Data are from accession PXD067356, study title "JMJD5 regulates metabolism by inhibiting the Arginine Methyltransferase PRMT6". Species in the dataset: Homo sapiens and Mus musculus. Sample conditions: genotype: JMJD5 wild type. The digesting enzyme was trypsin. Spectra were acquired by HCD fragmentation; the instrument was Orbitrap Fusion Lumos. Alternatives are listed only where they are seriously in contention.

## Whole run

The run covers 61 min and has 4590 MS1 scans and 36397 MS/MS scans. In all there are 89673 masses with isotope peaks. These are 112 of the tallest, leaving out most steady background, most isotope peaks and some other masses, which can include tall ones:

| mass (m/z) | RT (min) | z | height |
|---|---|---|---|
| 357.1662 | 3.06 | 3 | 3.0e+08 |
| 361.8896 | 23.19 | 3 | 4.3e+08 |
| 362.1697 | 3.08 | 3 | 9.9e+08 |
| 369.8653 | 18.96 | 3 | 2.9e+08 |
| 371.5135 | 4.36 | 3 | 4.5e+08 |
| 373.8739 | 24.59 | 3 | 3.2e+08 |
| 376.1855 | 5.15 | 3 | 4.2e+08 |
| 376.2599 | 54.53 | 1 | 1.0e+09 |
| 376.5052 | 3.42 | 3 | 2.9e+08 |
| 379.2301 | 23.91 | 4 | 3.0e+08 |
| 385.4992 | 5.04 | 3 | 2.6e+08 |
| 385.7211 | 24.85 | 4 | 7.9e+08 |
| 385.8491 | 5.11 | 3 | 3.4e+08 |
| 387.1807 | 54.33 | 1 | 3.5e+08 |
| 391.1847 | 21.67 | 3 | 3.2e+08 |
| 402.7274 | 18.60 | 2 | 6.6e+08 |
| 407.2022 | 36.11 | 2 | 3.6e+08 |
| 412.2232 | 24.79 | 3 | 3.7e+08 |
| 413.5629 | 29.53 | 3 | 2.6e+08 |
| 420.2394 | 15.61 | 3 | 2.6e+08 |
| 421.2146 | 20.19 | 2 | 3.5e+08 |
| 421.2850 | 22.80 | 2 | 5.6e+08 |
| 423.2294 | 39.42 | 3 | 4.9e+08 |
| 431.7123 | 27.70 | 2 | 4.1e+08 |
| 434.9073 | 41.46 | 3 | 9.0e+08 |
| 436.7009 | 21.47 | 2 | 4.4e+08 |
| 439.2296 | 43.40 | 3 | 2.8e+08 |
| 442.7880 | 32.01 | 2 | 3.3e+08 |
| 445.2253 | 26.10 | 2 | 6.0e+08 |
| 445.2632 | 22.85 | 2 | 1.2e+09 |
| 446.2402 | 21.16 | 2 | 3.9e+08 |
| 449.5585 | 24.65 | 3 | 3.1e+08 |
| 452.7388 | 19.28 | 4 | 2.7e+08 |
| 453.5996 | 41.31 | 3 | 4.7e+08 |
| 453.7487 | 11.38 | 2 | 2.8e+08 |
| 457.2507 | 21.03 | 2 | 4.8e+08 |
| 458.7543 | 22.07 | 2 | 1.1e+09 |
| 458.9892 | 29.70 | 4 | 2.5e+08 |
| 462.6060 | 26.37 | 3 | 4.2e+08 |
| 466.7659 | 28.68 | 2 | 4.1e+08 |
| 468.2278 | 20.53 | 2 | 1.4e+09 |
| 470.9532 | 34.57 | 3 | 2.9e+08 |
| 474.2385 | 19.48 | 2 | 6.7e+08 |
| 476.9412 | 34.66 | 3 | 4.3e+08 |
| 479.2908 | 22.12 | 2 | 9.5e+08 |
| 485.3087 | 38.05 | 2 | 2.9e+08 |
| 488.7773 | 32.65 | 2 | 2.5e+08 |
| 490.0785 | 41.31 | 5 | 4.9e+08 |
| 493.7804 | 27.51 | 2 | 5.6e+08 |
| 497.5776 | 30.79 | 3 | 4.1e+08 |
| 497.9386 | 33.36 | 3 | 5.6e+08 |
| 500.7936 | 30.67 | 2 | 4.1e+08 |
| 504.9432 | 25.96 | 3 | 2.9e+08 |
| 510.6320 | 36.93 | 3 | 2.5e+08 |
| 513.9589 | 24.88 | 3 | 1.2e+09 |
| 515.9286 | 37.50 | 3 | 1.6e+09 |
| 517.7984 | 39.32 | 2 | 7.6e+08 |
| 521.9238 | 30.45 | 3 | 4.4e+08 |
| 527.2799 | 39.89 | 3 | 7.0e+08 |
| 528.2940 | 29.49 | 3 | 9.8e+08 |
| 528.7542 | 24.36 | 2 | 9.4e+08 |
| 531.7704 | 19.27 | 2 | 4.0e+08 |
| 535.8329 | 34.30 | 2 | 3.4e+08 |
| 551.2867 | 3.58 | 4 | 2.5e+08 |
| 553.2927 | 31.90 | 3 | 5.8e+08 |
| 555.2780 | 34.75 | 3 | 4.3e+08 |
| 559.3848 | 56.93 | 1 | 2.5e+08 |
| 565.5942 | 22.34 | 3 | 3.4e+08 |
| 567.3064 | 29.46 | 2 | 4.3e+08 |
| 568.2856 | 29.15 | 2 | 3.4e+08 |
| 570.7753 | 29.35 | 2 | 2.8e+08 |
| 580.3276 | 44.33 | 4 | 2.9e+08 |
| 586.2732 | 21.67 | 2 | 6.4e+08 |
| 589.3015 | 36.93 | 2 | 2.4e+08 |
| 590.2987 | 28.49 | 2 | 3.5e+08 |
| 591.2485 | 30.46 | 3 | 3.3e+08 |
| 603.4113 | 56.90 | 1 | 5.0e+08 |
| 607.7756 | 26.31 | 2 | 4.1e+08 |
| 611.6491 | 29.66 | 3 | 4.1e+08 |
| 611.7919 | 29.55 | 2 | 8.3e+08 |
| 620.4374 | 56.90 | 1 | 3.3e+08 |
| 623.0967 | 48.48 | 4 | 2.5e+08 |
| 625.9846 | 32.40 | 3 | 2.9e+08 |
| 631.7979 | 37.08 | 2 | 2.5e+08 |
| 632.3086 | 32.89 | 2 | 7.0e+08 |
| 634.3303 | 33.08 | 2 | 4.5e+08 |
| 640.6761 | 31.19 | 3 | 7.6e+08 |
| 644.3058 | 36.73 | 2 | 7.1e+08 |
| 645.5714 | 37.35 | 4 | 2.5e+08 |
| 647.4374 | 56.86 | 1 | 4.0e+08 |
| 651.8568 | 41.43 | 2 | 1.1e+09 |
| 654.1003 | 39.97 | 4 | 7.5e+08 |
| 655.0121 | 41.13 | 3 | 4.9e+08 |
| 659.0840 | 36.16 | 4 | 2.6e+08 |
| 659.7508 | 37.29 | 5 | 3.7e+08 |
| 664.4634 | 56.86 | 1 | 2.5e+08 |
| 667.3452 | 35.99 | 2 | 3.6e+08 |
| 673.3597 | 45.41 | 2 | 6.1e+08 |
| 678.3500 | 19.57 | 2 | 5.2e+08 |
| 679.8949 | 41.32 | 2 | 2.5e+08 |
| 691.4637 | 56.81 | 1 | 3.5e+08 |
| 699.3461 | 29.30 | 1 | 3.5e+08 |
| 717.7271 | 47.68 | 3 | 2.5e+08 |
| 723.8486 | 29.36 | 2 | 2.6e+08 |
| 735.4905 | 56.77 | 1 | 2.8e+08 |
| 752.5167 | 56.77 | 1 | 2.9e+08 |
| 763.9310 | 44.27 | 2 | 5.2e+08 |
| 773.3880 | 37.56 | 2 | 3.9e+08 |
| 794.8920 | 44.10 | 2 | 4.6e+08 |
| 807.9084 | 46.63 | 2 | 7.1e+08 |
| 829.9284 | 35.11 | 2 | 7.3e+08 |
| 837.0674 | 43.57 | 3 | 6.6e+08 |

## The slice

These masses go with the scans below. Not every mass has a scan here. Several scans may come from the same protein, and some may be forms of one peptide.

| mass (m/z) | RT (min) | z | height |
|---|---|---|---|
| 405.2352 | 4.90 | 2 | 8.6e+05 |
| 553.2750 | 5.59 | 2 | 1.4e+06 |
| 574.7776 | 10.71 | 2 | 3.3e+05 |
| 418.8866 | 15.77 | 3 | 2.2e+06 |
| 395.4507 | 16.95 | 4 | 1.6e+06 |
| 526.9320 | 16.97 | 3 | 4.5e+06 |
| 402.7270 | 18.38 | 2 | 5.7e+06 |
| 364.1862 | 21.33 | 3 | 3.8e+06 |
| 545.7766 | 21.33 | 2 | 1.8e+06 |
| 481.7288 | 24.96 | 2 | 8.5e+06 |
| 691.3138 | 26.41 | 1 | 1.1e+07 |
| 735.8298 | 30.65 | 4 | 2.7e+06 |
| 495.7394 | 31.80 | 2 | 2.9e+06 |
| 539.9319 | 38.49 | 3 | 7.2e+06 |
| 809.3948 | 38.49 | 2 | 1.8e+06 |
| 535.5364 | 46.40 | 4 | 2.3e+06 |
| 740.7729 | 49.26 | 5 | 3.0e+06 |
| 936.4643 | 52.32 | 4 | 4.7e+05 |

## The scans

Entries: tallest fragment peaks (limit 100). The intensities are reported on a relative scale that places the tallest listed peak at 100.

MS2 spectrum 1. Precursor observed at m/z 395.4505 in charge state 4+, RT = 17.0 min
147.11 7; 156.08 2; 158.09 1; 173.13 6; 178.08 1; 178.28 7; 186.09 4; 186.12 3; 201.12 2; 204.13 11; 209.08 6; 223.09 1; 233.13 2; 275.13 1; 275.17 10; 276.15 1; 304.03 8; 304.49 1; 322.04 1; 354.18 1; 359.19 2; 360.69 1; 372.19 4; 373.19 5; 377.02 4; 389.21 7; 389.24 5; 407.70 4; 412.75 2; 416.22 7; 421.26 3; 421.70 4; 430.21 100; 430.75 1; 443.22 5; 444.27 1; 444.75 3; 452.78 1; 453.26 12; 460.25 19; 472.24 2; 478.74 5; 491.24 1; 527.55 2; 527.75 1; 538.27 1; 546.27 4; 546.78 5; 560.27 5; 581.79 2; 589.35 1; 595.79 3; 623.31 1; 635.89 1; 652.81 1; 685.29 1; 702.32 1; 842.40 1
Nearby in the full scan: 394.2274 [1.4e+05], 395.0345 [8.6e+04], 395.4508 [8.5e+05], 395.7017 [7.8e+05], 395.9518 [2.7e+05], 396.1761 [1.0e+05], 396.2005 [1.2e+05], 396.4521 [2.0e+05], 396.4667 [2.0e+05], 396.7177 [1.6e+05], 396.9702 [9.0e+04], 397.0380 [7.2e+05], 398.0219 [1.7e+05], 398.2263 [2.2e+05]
Marked peaks: y1 (147.11), internal AN-CO (158.09), internal AN (186.09), y2-H2O (186.12), y2 (204.13), y3 (275.17), y7^2+ (360.69), y4-NH3 (372.19), b6^2+ (373.19), y4 (389.21), b7-NH3^2+ (421.70), b7^2+ (430.21), y5-NH3 (443.22), y5 (460.25), b8^2+ (478.74), b9^2+ (560.27), b10^2+ (595.79), y6 (623.31), b11^2+ (652.81), b7-NH3 (842.40)
First choice: TRAMRENPYANAGK 99%
From: Pre-mRNA-splicing factor SLU7 (SLU7, O95391)

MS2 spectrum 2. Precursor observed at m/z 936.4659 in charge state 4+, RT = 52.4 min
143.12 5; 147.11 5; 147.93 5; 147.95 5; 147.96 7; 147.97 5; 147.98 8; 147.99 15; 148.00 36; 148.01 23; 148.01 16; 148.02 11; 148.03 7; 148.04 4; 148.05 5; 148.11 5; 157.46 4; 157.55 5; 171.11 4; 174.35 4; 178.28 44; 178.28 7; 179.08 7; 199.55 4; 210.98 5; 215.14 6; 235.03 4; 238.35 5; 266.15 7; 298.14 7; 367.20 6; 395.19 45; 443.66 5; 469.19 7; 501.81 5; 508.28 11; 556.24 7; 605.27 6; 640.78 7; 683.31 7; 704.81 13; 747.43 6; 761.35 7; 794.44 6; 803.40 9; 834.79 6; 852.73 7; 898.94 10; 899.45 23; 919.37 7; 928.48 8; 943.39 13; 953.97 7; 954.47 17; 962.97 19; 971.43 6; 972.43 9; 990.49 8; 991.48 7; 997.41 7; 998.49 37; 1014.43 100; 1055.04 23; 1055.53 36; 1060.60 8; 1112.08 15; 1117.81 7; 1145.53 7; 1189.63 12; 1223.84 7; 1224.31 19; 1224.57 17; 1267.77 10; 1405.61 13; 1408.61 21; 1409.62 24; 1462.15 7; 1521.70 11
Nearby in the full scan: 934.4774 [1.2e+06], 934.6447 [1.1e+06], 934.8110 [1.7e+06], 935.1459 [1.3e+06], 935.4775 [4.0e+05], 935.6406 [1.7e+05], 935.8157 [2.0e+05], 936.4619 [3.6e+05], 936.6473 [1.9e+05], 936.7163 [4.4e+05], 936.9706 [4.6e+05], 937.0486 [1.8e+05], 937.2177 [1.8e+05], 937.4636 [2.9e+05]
Marked peaks: none
First choice: no peptide assigned

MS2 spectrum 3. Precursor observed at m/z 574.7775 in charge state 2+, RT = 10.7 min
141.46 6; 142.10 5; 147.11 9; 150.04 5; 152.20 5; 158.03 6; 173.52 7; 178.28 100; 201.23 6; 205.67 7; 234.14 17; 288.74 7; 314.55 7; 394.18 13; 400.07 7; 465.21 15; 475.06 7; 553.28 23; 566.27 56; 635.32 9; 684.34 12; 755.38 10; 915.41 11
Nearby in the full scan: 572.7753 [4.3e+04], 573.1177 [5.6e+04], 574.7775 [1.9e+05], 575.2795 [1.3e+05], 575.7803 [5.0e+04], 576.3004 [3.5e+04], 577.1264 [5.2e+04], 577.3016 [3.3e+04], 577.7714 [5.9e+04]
Marked peaks: y1 (147.11), y2 (234.14), y3 (394.18), y4 (465.21), precursor-NH3^2+ (566.27), y6 (635.32), b6 (684.34), b7 (755.38), b8 (915.41)
First choice: [Carbamyl]-GQERAVAC[Carbamidomethyl]SK 85%
From: Pre-mRNA-splicing factor SLU7 (SLU7, O95391)

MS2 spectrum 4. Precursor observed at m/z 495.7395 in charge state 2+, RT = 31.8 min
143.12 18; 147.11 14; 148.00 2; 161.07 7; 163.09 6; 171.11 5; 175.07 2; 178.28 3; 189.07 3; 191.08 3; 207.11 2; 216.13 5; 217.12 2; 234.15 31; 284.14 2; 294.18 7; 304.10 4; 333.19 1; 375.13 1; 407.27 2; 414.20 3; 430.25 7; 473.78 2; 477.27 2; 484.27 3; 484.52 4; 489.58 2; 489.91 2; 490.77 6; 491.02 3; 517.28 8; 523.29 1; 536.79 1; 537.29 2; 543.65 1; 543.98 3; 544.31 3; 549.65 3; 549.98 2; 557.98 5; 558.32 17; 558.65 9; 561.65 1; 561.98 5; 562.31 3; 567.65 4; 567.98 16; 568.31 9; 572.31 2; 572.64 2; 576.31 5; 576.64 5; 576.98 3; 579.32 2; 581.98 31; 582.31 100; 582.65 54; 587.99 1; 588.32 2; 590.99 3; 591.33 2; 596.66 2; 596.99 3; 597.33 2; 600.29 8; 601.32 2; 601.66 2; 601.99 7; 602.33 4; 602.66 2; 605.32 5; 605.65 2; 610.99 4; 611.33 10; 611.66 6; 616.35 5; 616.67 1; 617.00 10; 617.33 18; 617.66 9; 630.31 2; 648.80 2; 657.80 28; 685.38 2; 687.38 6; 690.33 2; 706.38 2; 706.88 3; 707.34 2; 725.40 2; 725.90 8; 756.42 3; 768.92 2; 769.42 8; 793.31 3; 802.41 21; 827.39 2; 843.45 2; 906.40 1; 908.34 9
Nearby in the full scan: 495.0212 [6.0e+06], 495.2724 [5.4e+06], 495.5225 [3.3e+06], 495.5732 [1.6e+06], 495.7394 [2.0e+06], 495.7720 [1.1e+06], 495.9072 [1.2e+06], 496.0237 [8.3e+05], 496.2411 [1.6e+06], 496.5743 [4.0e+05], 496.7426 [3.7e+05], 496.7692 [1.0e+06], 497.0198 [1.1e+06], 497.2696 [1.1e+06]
Marked peaks: y1 (147.11), a2 (161.07), b2 (189.07), b3 (304.10), y2 (333.19), b4 (375.13), y3 (430.25), y4 (517.28), y5 (616.35), y6 (687.38), y7 (802.41)
First choice: GMDAVSPWK 90%
From: Nephrocystin-4 (NPHP4, O75161)

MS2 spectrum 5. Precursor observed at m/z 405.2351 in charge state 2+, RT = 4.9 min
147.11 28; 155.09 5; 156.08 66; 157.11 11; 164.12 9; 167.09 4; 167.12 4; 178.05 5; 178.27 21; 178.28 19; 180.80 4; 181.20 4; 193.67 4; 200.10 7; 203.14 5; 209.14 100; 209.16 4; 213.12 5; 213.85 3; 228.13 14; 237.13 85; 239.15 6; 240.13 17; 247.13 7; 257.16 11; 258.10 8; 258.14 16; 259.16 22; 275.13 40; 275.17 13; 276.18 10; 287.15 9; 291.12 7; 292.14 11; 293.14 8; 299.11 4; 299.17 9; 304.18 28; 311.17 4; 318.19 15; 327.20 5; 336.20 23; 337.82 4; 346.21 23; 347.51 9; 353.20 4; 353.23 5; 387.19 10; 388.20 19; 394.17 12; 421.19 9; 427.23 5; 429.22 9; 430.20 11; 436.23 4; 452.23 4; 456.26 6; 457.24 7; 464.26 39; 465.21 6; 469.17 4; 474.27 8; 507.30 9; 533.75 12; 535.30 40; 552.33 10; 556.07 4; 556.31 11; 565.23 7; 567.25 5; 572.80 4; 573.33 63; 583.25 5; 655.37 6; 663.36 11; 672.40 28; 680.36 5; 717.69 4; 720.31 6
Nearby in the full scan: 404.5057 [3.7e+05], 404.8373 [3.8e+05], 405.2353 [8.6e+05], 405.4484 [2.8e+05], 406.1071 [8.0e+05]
Marked peaks: y1 (147.11), internal QA (200.10), a2 (209.14), internal VQ (228.13), b2 (237.13), y2-H2O (257.16), y2-NH3 (258.14), y2 (275.17), internal VQA (299.17), b3-H2O (318.19), internal VVQ (327.20), b3 (336.20), y3 (346.21), internal VQAQ (427.23), y4-H2O (456.26), y4-NH3 (457.24), b4 (464.26), y4 (474.27), a5 (507.30), b5 (535.30), y5-NH3 (556.31), y5 (573.33), y6-NH3 (655.37), b6 (663.36), y6 (672.40)
First choice: HVVQAQK 99%
From: Nephrocystin-4 (NPHP4, O75161)

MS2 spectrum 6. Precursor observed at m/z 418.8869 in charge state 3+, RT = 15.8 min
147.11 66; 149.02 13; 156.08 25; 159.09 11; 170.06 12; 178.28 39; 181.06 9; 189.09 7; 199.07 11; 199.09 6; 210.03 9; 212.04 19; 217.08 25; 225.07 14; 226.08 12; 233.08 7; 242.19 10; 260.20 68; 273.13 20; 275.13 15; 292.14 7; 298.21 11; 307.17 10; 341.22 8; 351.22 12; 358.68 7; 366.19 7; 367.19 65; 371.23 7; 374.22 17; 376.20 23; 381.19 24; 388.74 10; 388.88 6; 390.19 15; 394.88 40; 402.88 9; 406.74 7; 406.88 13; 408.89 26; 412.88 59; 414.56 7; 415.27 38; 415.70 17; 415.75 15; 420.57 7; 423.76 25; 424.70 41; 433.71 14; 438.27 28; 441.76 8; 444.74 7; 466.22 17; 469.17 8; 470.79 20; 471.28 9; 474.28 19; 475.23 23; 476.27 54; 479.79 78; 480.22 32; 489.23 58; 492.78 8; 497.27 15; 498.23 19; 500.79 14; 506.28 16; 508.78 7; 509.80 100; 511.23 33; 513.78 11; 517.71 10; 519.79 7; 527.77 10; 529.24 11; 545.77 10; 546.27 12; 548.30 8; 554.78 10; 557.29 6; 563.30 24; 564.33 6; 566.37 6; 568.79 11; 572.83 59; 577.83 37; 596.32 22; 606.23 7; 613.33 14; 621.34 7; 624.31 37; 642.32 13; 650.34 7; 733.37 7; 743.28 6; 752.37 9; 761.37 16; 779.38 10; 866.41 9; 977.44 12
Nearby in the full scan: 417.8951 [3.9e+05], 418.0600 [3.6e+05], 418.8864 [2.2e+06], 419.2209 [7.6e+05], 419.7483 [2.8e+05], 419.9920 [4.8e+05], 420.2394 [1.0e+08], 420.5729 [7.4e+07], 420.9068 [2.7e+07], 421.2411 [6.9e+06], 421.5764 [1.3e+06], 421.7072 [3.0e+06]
Marked peaks: y1 (147.11), b2-H2O (226.08), y2-H2O (242.19), y2 (260.20), y5^2+ (307.17), y3-H2O (371.23), b6-H2O^2+ (381.19), b6^2+ (390.19), precursor-H2O^3+ (412.88), b7-H2O^2+ (424.70), b7^2+ (433.71), y7^2+ (441.76), y4 (476.27), b8-H2O^2+ (489.23), y8-H2O^2+ (497.27), b8^2+ (498.23), y8^2+ (506.28), b4-H2O (511.23), b4 (529.24), b9-H2O^2+ (545.77), b9-H2O^2+ iso1 (546.27), b9^2+ (554.78), y9^2+ (563.30), y5 (613.33), b5-H2O (624.31), b5 (642.32), b6-H2O (761.37), b6 (779.38), b7 (866.41), b8-H2O (977.44)
First choice: ENERLHSELK 99%
From: Sodium channel and clathrin linker 1 (SCLT1, Q96NL6)

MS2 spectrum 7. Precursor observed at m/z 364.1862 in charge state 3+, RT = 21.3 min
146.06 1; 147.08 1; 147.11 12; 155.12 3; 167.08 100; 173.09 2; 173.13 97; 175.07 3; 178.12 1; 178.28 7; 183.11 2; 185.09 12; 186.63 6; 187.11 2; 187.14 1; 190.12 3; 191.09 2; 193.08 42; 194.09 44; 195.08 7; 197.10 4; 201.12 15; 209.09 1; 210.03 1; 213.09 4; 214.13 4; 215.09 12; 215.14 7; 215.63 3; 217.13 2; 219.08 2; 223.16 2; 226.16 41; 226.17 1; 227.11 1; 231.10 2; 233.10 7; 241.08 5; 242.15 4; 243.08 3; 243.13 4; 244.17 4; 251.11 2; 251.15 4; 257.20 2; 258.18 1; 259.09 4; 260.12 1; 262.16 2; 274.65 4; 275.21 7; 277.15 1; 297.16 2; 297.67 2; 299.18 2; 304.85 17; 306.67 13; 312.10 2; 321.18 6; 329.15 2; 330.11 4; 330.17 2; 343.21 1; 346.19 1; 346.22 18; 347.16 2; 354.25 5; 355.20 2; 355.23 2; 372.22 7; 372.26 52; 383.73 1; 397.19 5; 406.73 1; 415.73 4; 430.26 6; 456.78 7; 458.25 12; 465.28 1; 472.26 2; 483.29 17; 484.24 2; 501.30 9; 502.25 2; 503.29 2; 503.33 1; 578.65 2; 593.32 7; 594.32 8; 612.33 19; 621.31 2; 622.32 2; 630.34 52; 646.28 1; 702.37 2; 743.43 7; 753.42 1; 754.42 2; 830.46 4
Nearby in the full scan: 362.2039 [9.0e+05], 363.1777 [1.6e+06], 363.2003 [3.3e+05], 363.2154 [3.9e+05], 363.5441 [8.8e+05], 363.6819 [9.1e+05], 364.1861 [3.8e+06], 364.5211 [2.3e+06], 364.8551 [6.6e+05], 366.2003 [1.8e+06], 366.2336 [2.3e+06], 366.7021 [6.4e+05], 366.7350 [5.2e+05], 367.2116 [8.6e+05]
Marked peaks: y1 (147.11), y3-NH3^2+ (178.12), y3^2+ (186.63), a2 (233.10), y4-H2O^2+ (242.15), b2-H2O (243.08), y2-H2O (257.20), y2-NH3 (258.18), y2 (275.21), y5-H2O^2+ (306.67), b3-H2O (330.11), internal SLE (330.17), y3-H2O (354.25), internal EPK (355.20), y3-NH3 (355.23), y6^2+ (372.22), y3 (372.26), y7-H2O^2+ (406.73), y7^2+ (415.73), y4-H2O (483.29), internal EEPK (484.24), y4 (501.30), y5-H2O (612.33), y5 (630.34), y6 (743.43), y7 (830.46)
First choice: EMSLEEPKK 99%
From: Pre-mRNA-splicing factor SLU7 (SLU7, O95391)

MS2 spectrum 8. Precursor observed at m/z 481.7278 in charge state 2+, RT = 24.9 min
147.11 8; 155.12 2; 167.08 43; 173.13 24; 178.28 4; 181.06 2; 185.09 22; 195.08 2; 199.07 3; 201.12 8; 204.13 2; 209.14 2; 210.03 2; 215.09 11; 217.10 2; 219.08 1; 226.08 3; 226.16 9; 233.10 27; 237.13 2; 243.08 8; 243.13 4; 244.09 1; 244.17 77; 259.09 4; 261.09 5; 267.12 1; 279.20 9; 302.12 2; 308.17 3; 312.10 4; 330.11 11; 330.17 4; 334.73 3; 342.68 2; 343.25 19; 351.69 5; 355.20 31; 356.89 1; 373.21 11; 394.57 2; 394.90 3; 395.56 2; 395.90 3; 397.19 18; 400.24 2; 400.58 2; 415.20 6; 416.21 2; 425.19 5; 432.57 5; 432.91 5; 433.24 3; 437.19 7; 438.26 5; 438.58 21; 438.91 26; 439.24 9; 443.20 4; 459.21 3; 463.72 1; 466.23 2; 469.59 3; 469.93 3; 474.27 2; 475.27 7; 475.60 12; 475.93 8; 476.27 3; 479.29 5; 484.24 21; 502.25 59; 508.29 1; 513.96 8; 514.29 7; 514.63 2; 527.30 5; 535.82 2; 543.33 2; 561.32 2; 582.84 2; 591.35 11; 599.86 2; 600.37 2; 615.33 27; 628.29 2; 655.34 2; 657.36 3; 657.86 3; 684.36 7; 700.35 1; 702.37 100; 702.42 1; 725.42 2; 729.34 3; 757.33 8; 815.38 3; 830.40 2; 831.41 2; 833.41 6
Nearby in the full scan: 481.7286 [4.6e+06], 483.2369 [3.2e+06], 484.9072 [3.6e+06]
Relative to scan 7, the neutral mass is about 128.10 Da lighter. The peaks in common include that scan's y1. Shifted by that mass, divided by the ion's charge: scan 7's y3 to 244.17 (y2 here), y4 to 373.21 (y3 here), y5 to 502.25 (y4 here), y6 to 615.33 (y5 here), y6^2+ to 308.17 (y5^2+ here).
Marked peaks: y1 (147.11), internal SL-CO (173.13), internal SL (201.12), internal MS (219.08), y2-H2O (226.16), a2 (233.10), b2-H2O (243.08), internal LE (243.13), y2 (244.17), internal EE (259.09), b2 (261.09), y5^2+ (308.17), b3-H2O (330.11), internal SLE (330.17), y6-H2O^2+ (342.68), y6^2+ (351.69), y3-H2O (355.20), y3 (373.21), b4-H2O (443.20), internal SLEE (459.21), y4-H2O (484.24), y4 (502.25), y5 (615.33), y6-H2O (684.36), y6 (702.37), y7 (833.41)
First choice: EMSLEEPK 99%
From: Pre-mRNA-splicing factor SLU7 (SLU7, O95391)

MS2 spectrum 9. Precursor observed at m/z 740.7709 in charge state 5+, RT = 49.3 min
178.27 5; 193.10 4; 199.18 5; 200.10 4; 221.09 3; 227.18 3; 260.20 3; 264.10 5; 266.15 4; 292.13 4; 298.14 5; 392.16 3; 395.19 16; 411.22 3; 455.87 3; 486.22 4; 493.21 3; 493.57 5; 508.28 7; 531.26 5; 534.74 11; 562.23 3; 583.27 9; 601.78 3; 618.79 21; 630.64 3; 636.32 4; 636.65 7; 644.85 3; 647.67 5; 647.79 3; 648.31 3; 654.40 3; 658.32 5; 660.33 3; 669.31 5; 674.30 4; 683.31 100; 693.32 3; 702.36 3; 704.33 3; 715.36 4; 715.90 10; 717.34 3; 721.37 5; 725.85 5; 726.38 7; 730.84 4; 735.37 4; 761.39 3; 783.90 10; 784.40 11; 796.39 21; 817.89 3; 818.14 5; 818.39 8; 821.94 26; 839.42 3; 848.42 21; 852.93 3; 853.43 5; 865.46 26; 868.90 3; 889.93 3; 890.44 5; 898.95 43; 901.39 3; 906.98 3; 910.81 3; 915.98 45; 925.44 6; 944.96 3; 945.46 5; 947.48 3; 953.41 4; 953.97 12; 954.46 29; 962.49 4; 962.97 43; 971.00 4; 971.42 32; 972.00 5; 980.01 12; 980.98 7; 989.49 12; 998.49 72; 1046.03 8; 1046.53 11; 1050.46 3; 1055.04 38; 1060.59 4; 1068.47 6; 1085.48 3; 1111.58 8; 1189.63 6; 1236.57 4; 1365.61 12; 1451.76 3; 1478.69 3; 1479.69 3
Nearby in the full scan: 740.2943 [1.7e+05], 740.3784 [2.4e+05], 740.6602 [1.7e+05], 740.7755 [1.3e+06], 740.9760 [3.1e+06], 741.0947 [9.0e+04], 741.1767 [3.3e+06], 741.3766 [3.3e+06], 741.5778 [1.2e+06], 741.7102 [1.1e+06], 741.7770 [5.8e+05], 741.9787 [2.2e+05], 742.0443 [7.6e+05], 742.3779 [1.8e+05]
Marked peaks: a2 (193.10), internal LL-CO (199.18), internal AQ (200.10), b2 (221.09), internal LL (227.18), y2 (260.20), internal APP (266.15), internal PAE (298.14), internal PPAE (395.19), internal PAEL (411.22), b9^2+ (486.22), internal PPAEL (508.28), b10^2+ (534.74), b11^2+ (583.27), b12^2+ (618.79), y11^2+ (644.85), y6 (654.40), b13-H2O^2+ (674.30), b13^2+ (683.31), y12^2+ (726.38), b14-H2O^2+ (730.84), y13^2+ (783.90), y13^2+ iso1 (784.40), b15^2+ (796.39), y14-H2O^2+ (839.42), y14^2+ (848.42), b16^2+ (852.93), b16^2+ iso1 (853.43), y15-H2O^2+ (889.93), y15-NH3^2+ (890.44), y15^2+ (898.95), b9-H2O (953.41), y16-H2O^2+ (953.97), y16-NH3^2+ (954.46), y16^2+ (962.97), b9 (971.42), y17-H2O^2+ (989.49), y17^2+ (998.49), y18-H2O^2+ (1046.03), y18-NH3^2+ (1046.53), b10-H2O (1050.46), y18^2+ (1055.04), y9 (1060.59), b10 (1068.47), y19^2+ (1111.58), y10 (1189.63), b12 (1236.57), b13 (1365.61), y12 (1451.76), b14 (1478.69), b14 iso1 (1479.69)
First choice: YGGQEHLDAPPAELLLAQTEDYVEYSRHGTVIK 99%
From: Pre-mRNA-splicing factor SLU7 (SLU7, O95391)

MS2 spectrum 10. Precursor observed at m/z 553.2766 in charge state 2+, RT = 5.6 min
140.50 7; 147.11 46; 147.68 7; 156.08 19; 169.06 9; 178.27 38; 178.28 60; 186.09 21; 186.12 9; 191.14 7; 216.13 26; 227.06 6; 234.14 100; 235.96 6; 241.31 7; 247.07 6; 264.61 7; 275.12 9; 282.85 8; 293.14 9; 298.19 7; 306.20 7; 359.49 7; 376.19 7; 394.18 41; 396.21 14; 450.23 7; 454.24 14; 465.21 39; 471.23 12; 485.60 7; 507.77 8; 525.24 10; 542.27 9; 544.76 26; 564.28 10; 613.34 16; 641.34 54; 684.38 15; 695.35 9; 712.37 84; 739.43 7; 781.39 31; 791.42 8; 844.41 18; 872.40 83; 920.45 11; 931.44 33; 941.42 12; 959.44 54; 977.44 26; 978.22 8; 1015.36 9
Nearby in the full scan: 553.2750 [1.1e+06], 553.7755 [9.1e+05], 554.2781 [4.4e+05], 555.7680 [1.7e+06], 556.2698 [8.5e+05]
Against scan 3, the neutral mass is about 43.00 Da lighter. Shared peaks include that scan's y1, y2, y3 and y4. Shifted by that mass: scan 3's b6 to 641.34, b7 to 712.37, b8 to 872.40.
Marked peaks: y1 (147.11), b2-NH3 (169.06), b2 (186.09), y2-H2O (216.13), y2 (234.14), y3 (394.18), y7^2+ (396.21), y4 (465.21), b4 (471.23), b5-NH3 (525.24), b5 (542.27), precursor-NH3^2+ (544.76), y5 (564.28), a6 (613.34), b6 (641.34), a7 (684.38), b7-NH3 (695.35), b7 (712.37), y7 (791.42), a8 (844.41), b8 (872.40), a9 (931.44), b9-H2O (941.42), b9 (959.44)
First choice: GQERAVAC[Carbamidomethyl]SK 99%
From: Pre-mRNA-splicing factor SLU7 (SLU7, O95391)

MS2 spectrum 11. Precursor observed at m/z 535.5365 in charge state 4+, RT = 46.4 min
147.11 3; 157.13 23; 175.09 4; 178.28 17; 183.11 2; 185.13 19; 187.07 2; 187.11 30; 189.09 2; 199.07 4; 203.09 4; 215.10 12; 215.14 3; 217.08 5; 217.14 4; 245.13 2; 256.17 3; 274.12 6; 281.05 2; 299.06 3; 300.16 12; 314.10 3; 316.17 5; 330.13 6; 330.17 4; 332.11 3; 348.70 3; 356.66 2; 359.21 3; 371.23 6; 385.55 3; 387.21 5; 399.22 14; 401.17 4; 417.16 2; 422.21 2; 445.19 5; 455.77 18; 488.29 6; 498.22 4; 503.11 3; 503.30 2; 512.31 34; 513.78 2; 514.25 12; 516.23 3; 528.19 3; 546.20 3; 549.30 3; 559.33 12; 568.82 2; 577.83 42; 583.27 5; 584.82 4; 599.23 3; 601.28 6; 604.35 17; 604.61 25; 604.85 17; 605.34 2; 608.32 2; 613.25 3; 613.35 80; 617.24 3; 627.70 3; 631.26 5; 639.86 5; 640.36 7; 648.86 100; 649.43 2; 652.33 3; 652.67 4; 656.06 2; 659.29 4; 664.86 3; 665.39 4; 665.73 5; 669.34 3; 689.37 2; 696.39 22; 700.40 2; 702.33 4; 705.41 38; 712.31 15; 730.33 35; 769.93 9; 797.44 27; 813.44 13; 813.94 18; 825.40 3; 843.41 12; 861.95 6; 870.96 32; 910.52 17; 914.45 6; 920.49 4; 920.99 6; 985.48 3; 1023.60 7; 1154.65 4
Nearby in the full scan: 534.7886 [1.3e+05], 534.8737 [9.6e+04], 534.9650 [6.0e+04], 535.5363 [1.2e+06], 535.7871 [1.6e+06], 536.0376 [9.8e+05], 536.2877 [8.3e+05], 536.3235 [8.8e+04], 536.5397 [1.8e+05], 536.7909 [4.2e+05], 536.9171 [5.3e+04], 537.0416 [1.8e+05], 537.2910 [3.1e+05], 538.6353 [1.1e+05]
Marked peaks: y1 (147.11), a2 (157.13), internal AM-CO (175.09), b2 (185.13), internal AD (187.07), y2-NH3 (187.11), internal SE-CO (189.09), internal SE-H2O (199.07), internal AM (203.09), internal DV (215.10), internal LT (215.14), internal SE (217.08), internal ML-CO (217.14), internal ML (245.13), internal LAA (256.17), internal AAM (274.12), b3 (300.16), internal DSE-H2O (314.10), internal AML (316.17), internal DVD (330.13), internal SEL (330.17), internal DSE (332.11), y6^2+ (348.70), a4 (371.23), y10^3+ (385.55), internal LAAM (387.21), b4 (399.22), internal ADVD (401.17), internal DVDS (417.16), internal DSEL (445.19), y8^2+ (455.77), y4 (488.29), y9-H2O^2+ (503.30), y9^2+ (512.31), b5 (514.25), y5 (559.33), y10-H2O^2+ (568.82), y10^2+ (577.83), b6-H2O (583.27), b6 (601.28), y11^2+ (613.35), y12-H2O^2+ (639.86), y12-H2O^2+ iso1 (640.36), y12^2+ (648.86), y6 (696.39), a7 (702.33), y13^2+ (705.41), b7-H2O (712.31), b7 (730.33), y14^2+ (769.93), y7 (797.44), y15^2+ (813.44), y15^2+ iso1 (813.94), b8-H2O (825.40), b8 (843.41), y16-H2O^2+ (861.95), y16^2+ (870.96), y8 (910.52), b9 (914.45), y17^2+ (920.49), y17^2+ iso1 (920.99), b10 (985.48), y9 (1023.60), y10 (1154.65)
First choice: LADVDSELAAMLLTHARQGK 99%
From: Nephrocystin-4 (NPHP4, O75161)

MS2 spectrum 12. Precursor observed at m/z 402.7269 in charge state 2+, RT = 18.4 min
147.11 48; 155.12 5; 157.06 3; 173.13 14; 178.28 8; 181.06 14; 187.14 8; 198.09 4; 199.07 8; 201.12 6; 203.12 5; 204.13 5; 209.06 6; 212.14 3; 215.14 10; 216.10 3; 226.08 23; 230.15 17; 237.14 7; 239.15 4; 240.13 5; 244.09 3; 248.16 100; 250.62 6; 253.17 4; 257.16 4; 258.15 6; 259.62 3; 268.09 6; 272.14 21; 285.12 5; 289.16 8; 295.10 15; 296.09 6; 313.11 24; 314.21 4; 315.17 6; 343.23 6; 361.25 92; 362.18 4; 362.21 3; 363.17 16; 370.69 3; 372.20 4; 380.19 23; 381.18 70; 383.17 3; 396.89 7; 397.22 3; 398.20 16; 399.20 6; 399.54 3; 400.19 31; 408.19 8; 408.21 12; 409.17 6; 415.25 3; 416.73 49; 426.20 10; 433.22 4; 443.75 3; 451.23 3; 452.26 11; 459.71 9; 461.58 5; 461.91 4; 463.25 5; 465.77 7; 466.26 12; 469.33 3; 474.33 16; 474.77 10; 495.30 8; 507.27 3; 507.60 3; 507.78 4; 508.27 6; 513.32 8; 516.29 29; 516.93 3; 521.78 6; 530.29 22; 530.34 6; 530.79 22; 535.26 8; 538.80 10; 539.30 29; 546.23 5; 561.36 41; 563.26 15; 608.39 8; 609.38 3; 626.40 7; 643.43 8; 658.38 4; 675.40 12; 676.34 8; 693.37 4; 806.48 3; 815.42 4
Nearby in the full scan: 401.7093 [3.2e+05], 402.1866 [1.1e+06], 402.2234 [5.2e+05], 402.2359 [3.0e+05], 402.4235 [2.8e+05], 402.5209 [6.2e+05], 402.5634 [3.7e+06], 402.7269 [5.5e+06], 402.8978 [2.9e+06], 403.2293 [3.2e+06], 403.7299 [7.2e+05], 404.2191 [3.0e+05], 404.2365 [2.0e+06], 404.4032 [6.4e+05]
Marked peaks: y1 (147.11), a2 (216.10), b2-H2O (226.08), y2-H2O (230.15), b2 (244.09), y2 (248.16), b3-H2O (313.11), internal SII (314.21), internal NSI (315.17), y3-H2O (343.23), y3 (361.25), internal SIIT (415.25), b4-H2O (426.20), y4 (474.33), y5 (561.36), y6-NH3 (658.38), y6 (675.40)
First choice: ENSIITK 99%
From: Pre-mRNA-splicing factor SLU7 (SLU7, O95391)

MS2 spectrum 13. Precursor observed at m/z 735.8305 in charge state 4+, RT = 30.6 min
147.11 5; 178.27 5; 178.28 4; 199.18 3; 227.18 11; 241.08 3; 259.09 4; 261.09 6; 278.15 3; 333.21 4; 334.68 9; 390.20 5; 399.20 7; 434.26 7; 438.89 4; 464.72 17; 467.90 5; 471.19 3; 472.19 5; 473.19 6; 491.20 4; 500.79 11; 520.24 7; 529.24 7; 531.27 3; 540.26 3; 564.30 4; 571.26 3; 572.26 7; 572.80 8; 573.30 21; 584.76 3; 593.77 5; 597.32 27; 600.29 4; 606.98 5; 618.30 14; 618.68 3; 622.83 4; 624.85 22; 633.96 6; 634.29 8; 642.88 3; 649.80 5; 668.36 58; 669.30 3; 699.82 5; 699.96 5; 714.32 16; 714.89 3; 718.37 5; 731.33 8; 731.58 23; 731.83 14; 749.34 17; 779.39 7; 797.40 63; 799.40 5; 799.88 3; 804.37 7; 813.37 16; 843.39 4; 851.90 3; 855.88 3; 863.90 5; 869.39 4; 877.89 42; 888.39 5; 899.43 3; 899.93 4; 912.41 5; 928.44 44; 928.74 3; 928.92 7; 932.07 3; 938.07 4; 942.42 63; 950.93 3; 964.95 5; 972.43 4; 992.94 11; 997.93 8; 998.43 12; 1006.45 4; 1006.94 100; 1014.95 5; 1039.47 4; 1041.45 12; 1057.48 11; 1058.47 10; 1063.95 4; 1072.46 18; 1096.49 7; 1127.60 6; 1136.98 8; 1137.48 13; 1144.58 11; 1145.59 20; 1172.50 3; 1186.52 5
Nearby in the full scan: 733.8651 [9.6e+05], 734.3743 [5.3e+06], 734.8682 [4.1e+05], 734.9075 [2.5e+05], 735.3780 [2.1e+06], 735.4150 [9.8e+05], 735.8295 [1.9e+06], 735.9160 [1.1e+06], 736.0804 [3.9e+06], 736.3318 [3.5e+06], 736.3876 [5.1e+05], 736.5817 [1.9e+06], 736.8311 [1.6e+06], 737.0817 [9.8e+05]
Marked peaks: y1 (147.11), internal EE-H2O (241.08), internal EE (259.09), internal EM (261.09), y2 (278.15), y5^2+ (334.68), y6-H2O^2+ (390.20), y6^2+ (399.20), y3 (434.26), y7^2+ (464.72), y8-H2O^2+ (520.24), y8^2+ (529.24), b4 (531.27), y9-H2O^2+ (584.76), y9^2+ (593.77), y4 (597.32), b5-H2O (600.29), b5 (618.30), y15^3+ (633.96), y15^3+ iso1 (634.29), b10^2+ (649.80), y5 (668.36), b11^2+ (714.32), y17^3+ (731.33), precursor-NH3^4+ (731.58), precursor-NH3^4+ iso1 (731.83), b6 (749.34), y6-H2O (779.39), y6 (797.40), b13-H2O^2+ (804.37), b13^2+ (813.37), b14^2+ (877.89), b21^3+ (888.39), b7 (912.41), y7 (928.44), y22^3+ (928.74), b22^3+ (932.07), b15^2+ (942.42), b16-H2O^2+ (997.93), b16-NH3^2+ (998.43), y16-NH3^2+ (1006.45), b16^2+ (1006.94), y16^2+ (1014.95), y8-H2O (1039.47), b8 (1041.45), y8 (1057.48), b17-NH3^2+ (1063.95), b17^2+ (1072.46), y17^2+ (1096.49), b18^2+ (1136.98), b18^2+ iso1 (1137.48), b19^2+ (1172.50), y9 (1186.52)
First choice: RPYNSMYETREPTEEEMEAYRMK 99%
From: Pre-mRNA-splicing factor SLU7 (SLU7, O95391)

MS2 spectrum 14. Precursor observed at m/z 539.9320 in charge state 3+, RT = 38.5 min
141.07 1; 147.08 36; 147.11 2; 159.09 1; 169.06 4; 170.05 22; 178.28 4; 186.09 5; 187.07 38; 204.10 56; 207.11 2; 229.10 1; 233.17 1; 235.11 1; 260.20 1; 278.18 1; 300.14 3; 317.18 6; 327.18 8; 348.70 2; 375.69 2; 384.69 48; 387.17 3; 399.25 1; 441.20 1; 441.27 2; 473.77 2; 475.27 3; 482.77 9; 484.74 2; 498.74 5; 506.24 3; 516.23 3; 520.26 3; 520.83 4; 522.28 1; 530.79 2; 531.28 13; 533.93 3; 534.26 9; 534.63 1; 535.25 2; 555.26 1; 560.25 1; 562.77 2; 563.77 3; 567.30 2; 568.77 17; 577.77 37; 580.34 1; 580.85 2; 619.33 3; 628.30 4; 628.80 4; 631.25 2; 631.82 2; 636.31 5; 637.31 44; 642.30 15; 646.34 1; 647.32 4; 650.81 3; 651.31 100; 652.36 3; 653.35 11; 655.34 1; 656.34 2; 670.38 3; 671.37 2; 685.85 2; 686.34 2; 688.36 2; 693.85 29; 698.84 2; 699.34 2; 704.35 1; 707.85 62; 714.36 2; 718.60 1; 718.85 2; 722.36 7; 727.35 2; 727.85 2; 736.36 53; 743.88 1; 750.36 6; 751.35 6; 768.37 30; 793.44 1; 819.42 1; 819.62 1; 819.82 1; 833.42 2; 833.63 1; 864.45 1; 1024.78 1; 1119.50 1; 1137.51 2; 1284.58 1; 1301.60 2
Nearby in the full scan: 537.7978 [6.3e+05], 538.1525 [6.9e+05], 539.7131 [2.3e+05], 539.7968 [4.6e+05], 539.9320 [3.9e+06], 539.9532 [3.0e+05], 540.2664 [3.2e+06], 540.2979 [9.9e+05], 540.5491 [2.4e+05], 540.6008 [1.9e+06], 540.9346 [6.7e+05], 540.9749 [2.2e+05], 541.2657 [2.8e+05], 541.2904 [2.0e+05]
Marked peaks: y1 (147.08), y2-H2O (186.09), y2-NH3 (187.07), y2 (204.10), internal SF-CO (207.11), internal PM (229.10), internal SF (235.11), internal PMA (300.14), y3 (317.18), b5^2+ (327.18), b6-H2O^2+ (375.69), b6^2+ (384.69), internal PMAS (387.17), b3 (441.27), b8^2+ (498.74), precursor-H2O^3+ (533.93), b9^2+ (534.26), b10-H2O^2+ (568.77), b10^2+ (577.77), b11-H2O^2+ (642.30), internal PMASFL (647.32), b11^2+ (651.31), b5 (653.35), b12-H2O^2+ (698.84), b12-NH3^2+ (699.34), b12^2+ (707.85), b13-H2O^2+ (727.35), b13-NH3^2+ (727.85), b13^2+ (736.36), b6-H2O (750.36), b6-NH3 (751.35), b6 (768.37), b10-NH3 (1137.51), b11-NH3 (1284.58), b11 (1301.60)
First choice: RQRPDDPMASFLGQ 99%
From: Pre-mRNA-splicing factor SLU7 (SLU7, O95391)

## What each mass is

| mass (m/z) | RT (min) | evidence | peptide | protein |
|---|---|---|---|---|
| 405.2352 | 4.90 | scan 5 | HVVQAQK | NPHP4 |
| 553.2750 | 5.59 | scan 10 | GQERAVAC[Carbamidomethyl]SK | SLU7 |
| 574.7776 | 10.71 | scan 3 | [Carbamyl]-GQERAVAC[Carbamidomethyl]SK | SLU7 |
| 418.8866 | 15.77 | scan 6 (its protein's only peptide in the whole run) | ENERLHSELK | SCLT1 (rests on one peptide) |
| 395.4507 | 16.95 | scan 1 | TRAMRENPYANAGK | SLU7 |
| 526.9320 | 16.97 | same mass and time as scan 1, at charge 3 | TRAMRENPYANAGK | SLU7 |
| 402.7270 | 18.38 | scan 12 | ENSIITK | SLU7 |
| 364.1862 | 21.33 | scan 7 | EMSLEEPKK | SLU7 |
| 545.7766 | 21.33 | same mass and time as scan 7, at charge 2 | EMSLEEPKK | SLU7 |
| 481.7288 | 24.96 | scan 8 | EMSLEEPK | SLU7 |
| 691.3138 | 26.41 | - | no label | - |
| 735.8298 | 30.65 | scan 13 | RPYNSMYETREPTEEEMEAYRMK | SLU7 |
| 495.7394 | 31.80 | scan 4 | GMDAVSPWK | NPHP4 |
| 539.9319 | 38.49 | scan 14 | RQRPDDPMASFLGQ | SLU7 |
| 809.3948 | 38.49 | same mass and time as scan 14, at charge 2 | RQRPDDPMASFLGQ | SLU7 |
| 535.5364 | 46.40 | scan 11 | LADVDSELAAMLLTHARQGK | NPHP4 |
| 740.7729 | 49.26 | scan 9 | YGGQEHLDAPPAELLLAQTEDYVEYSRHGTVIK | SLU7 |
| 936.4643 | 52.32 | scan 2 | no label | - |

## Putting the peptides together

- Scans 1, 3, 7, 8, 9, 10, 12, 13 and 14: 8 peptides of Pre-mRNA-splicing factor SLU7 (SLU7, O95391). These scans cover residues 19-27, 108-114, 289-302, 376-418 and 550-586 of its 586 residues.
- Scans 4, 5 and 11: 3 peptides of Nephrocystin-4 (NPHP4, O75161). These scans cover residues 873-899 and 1087-1095 of its 1426 residues.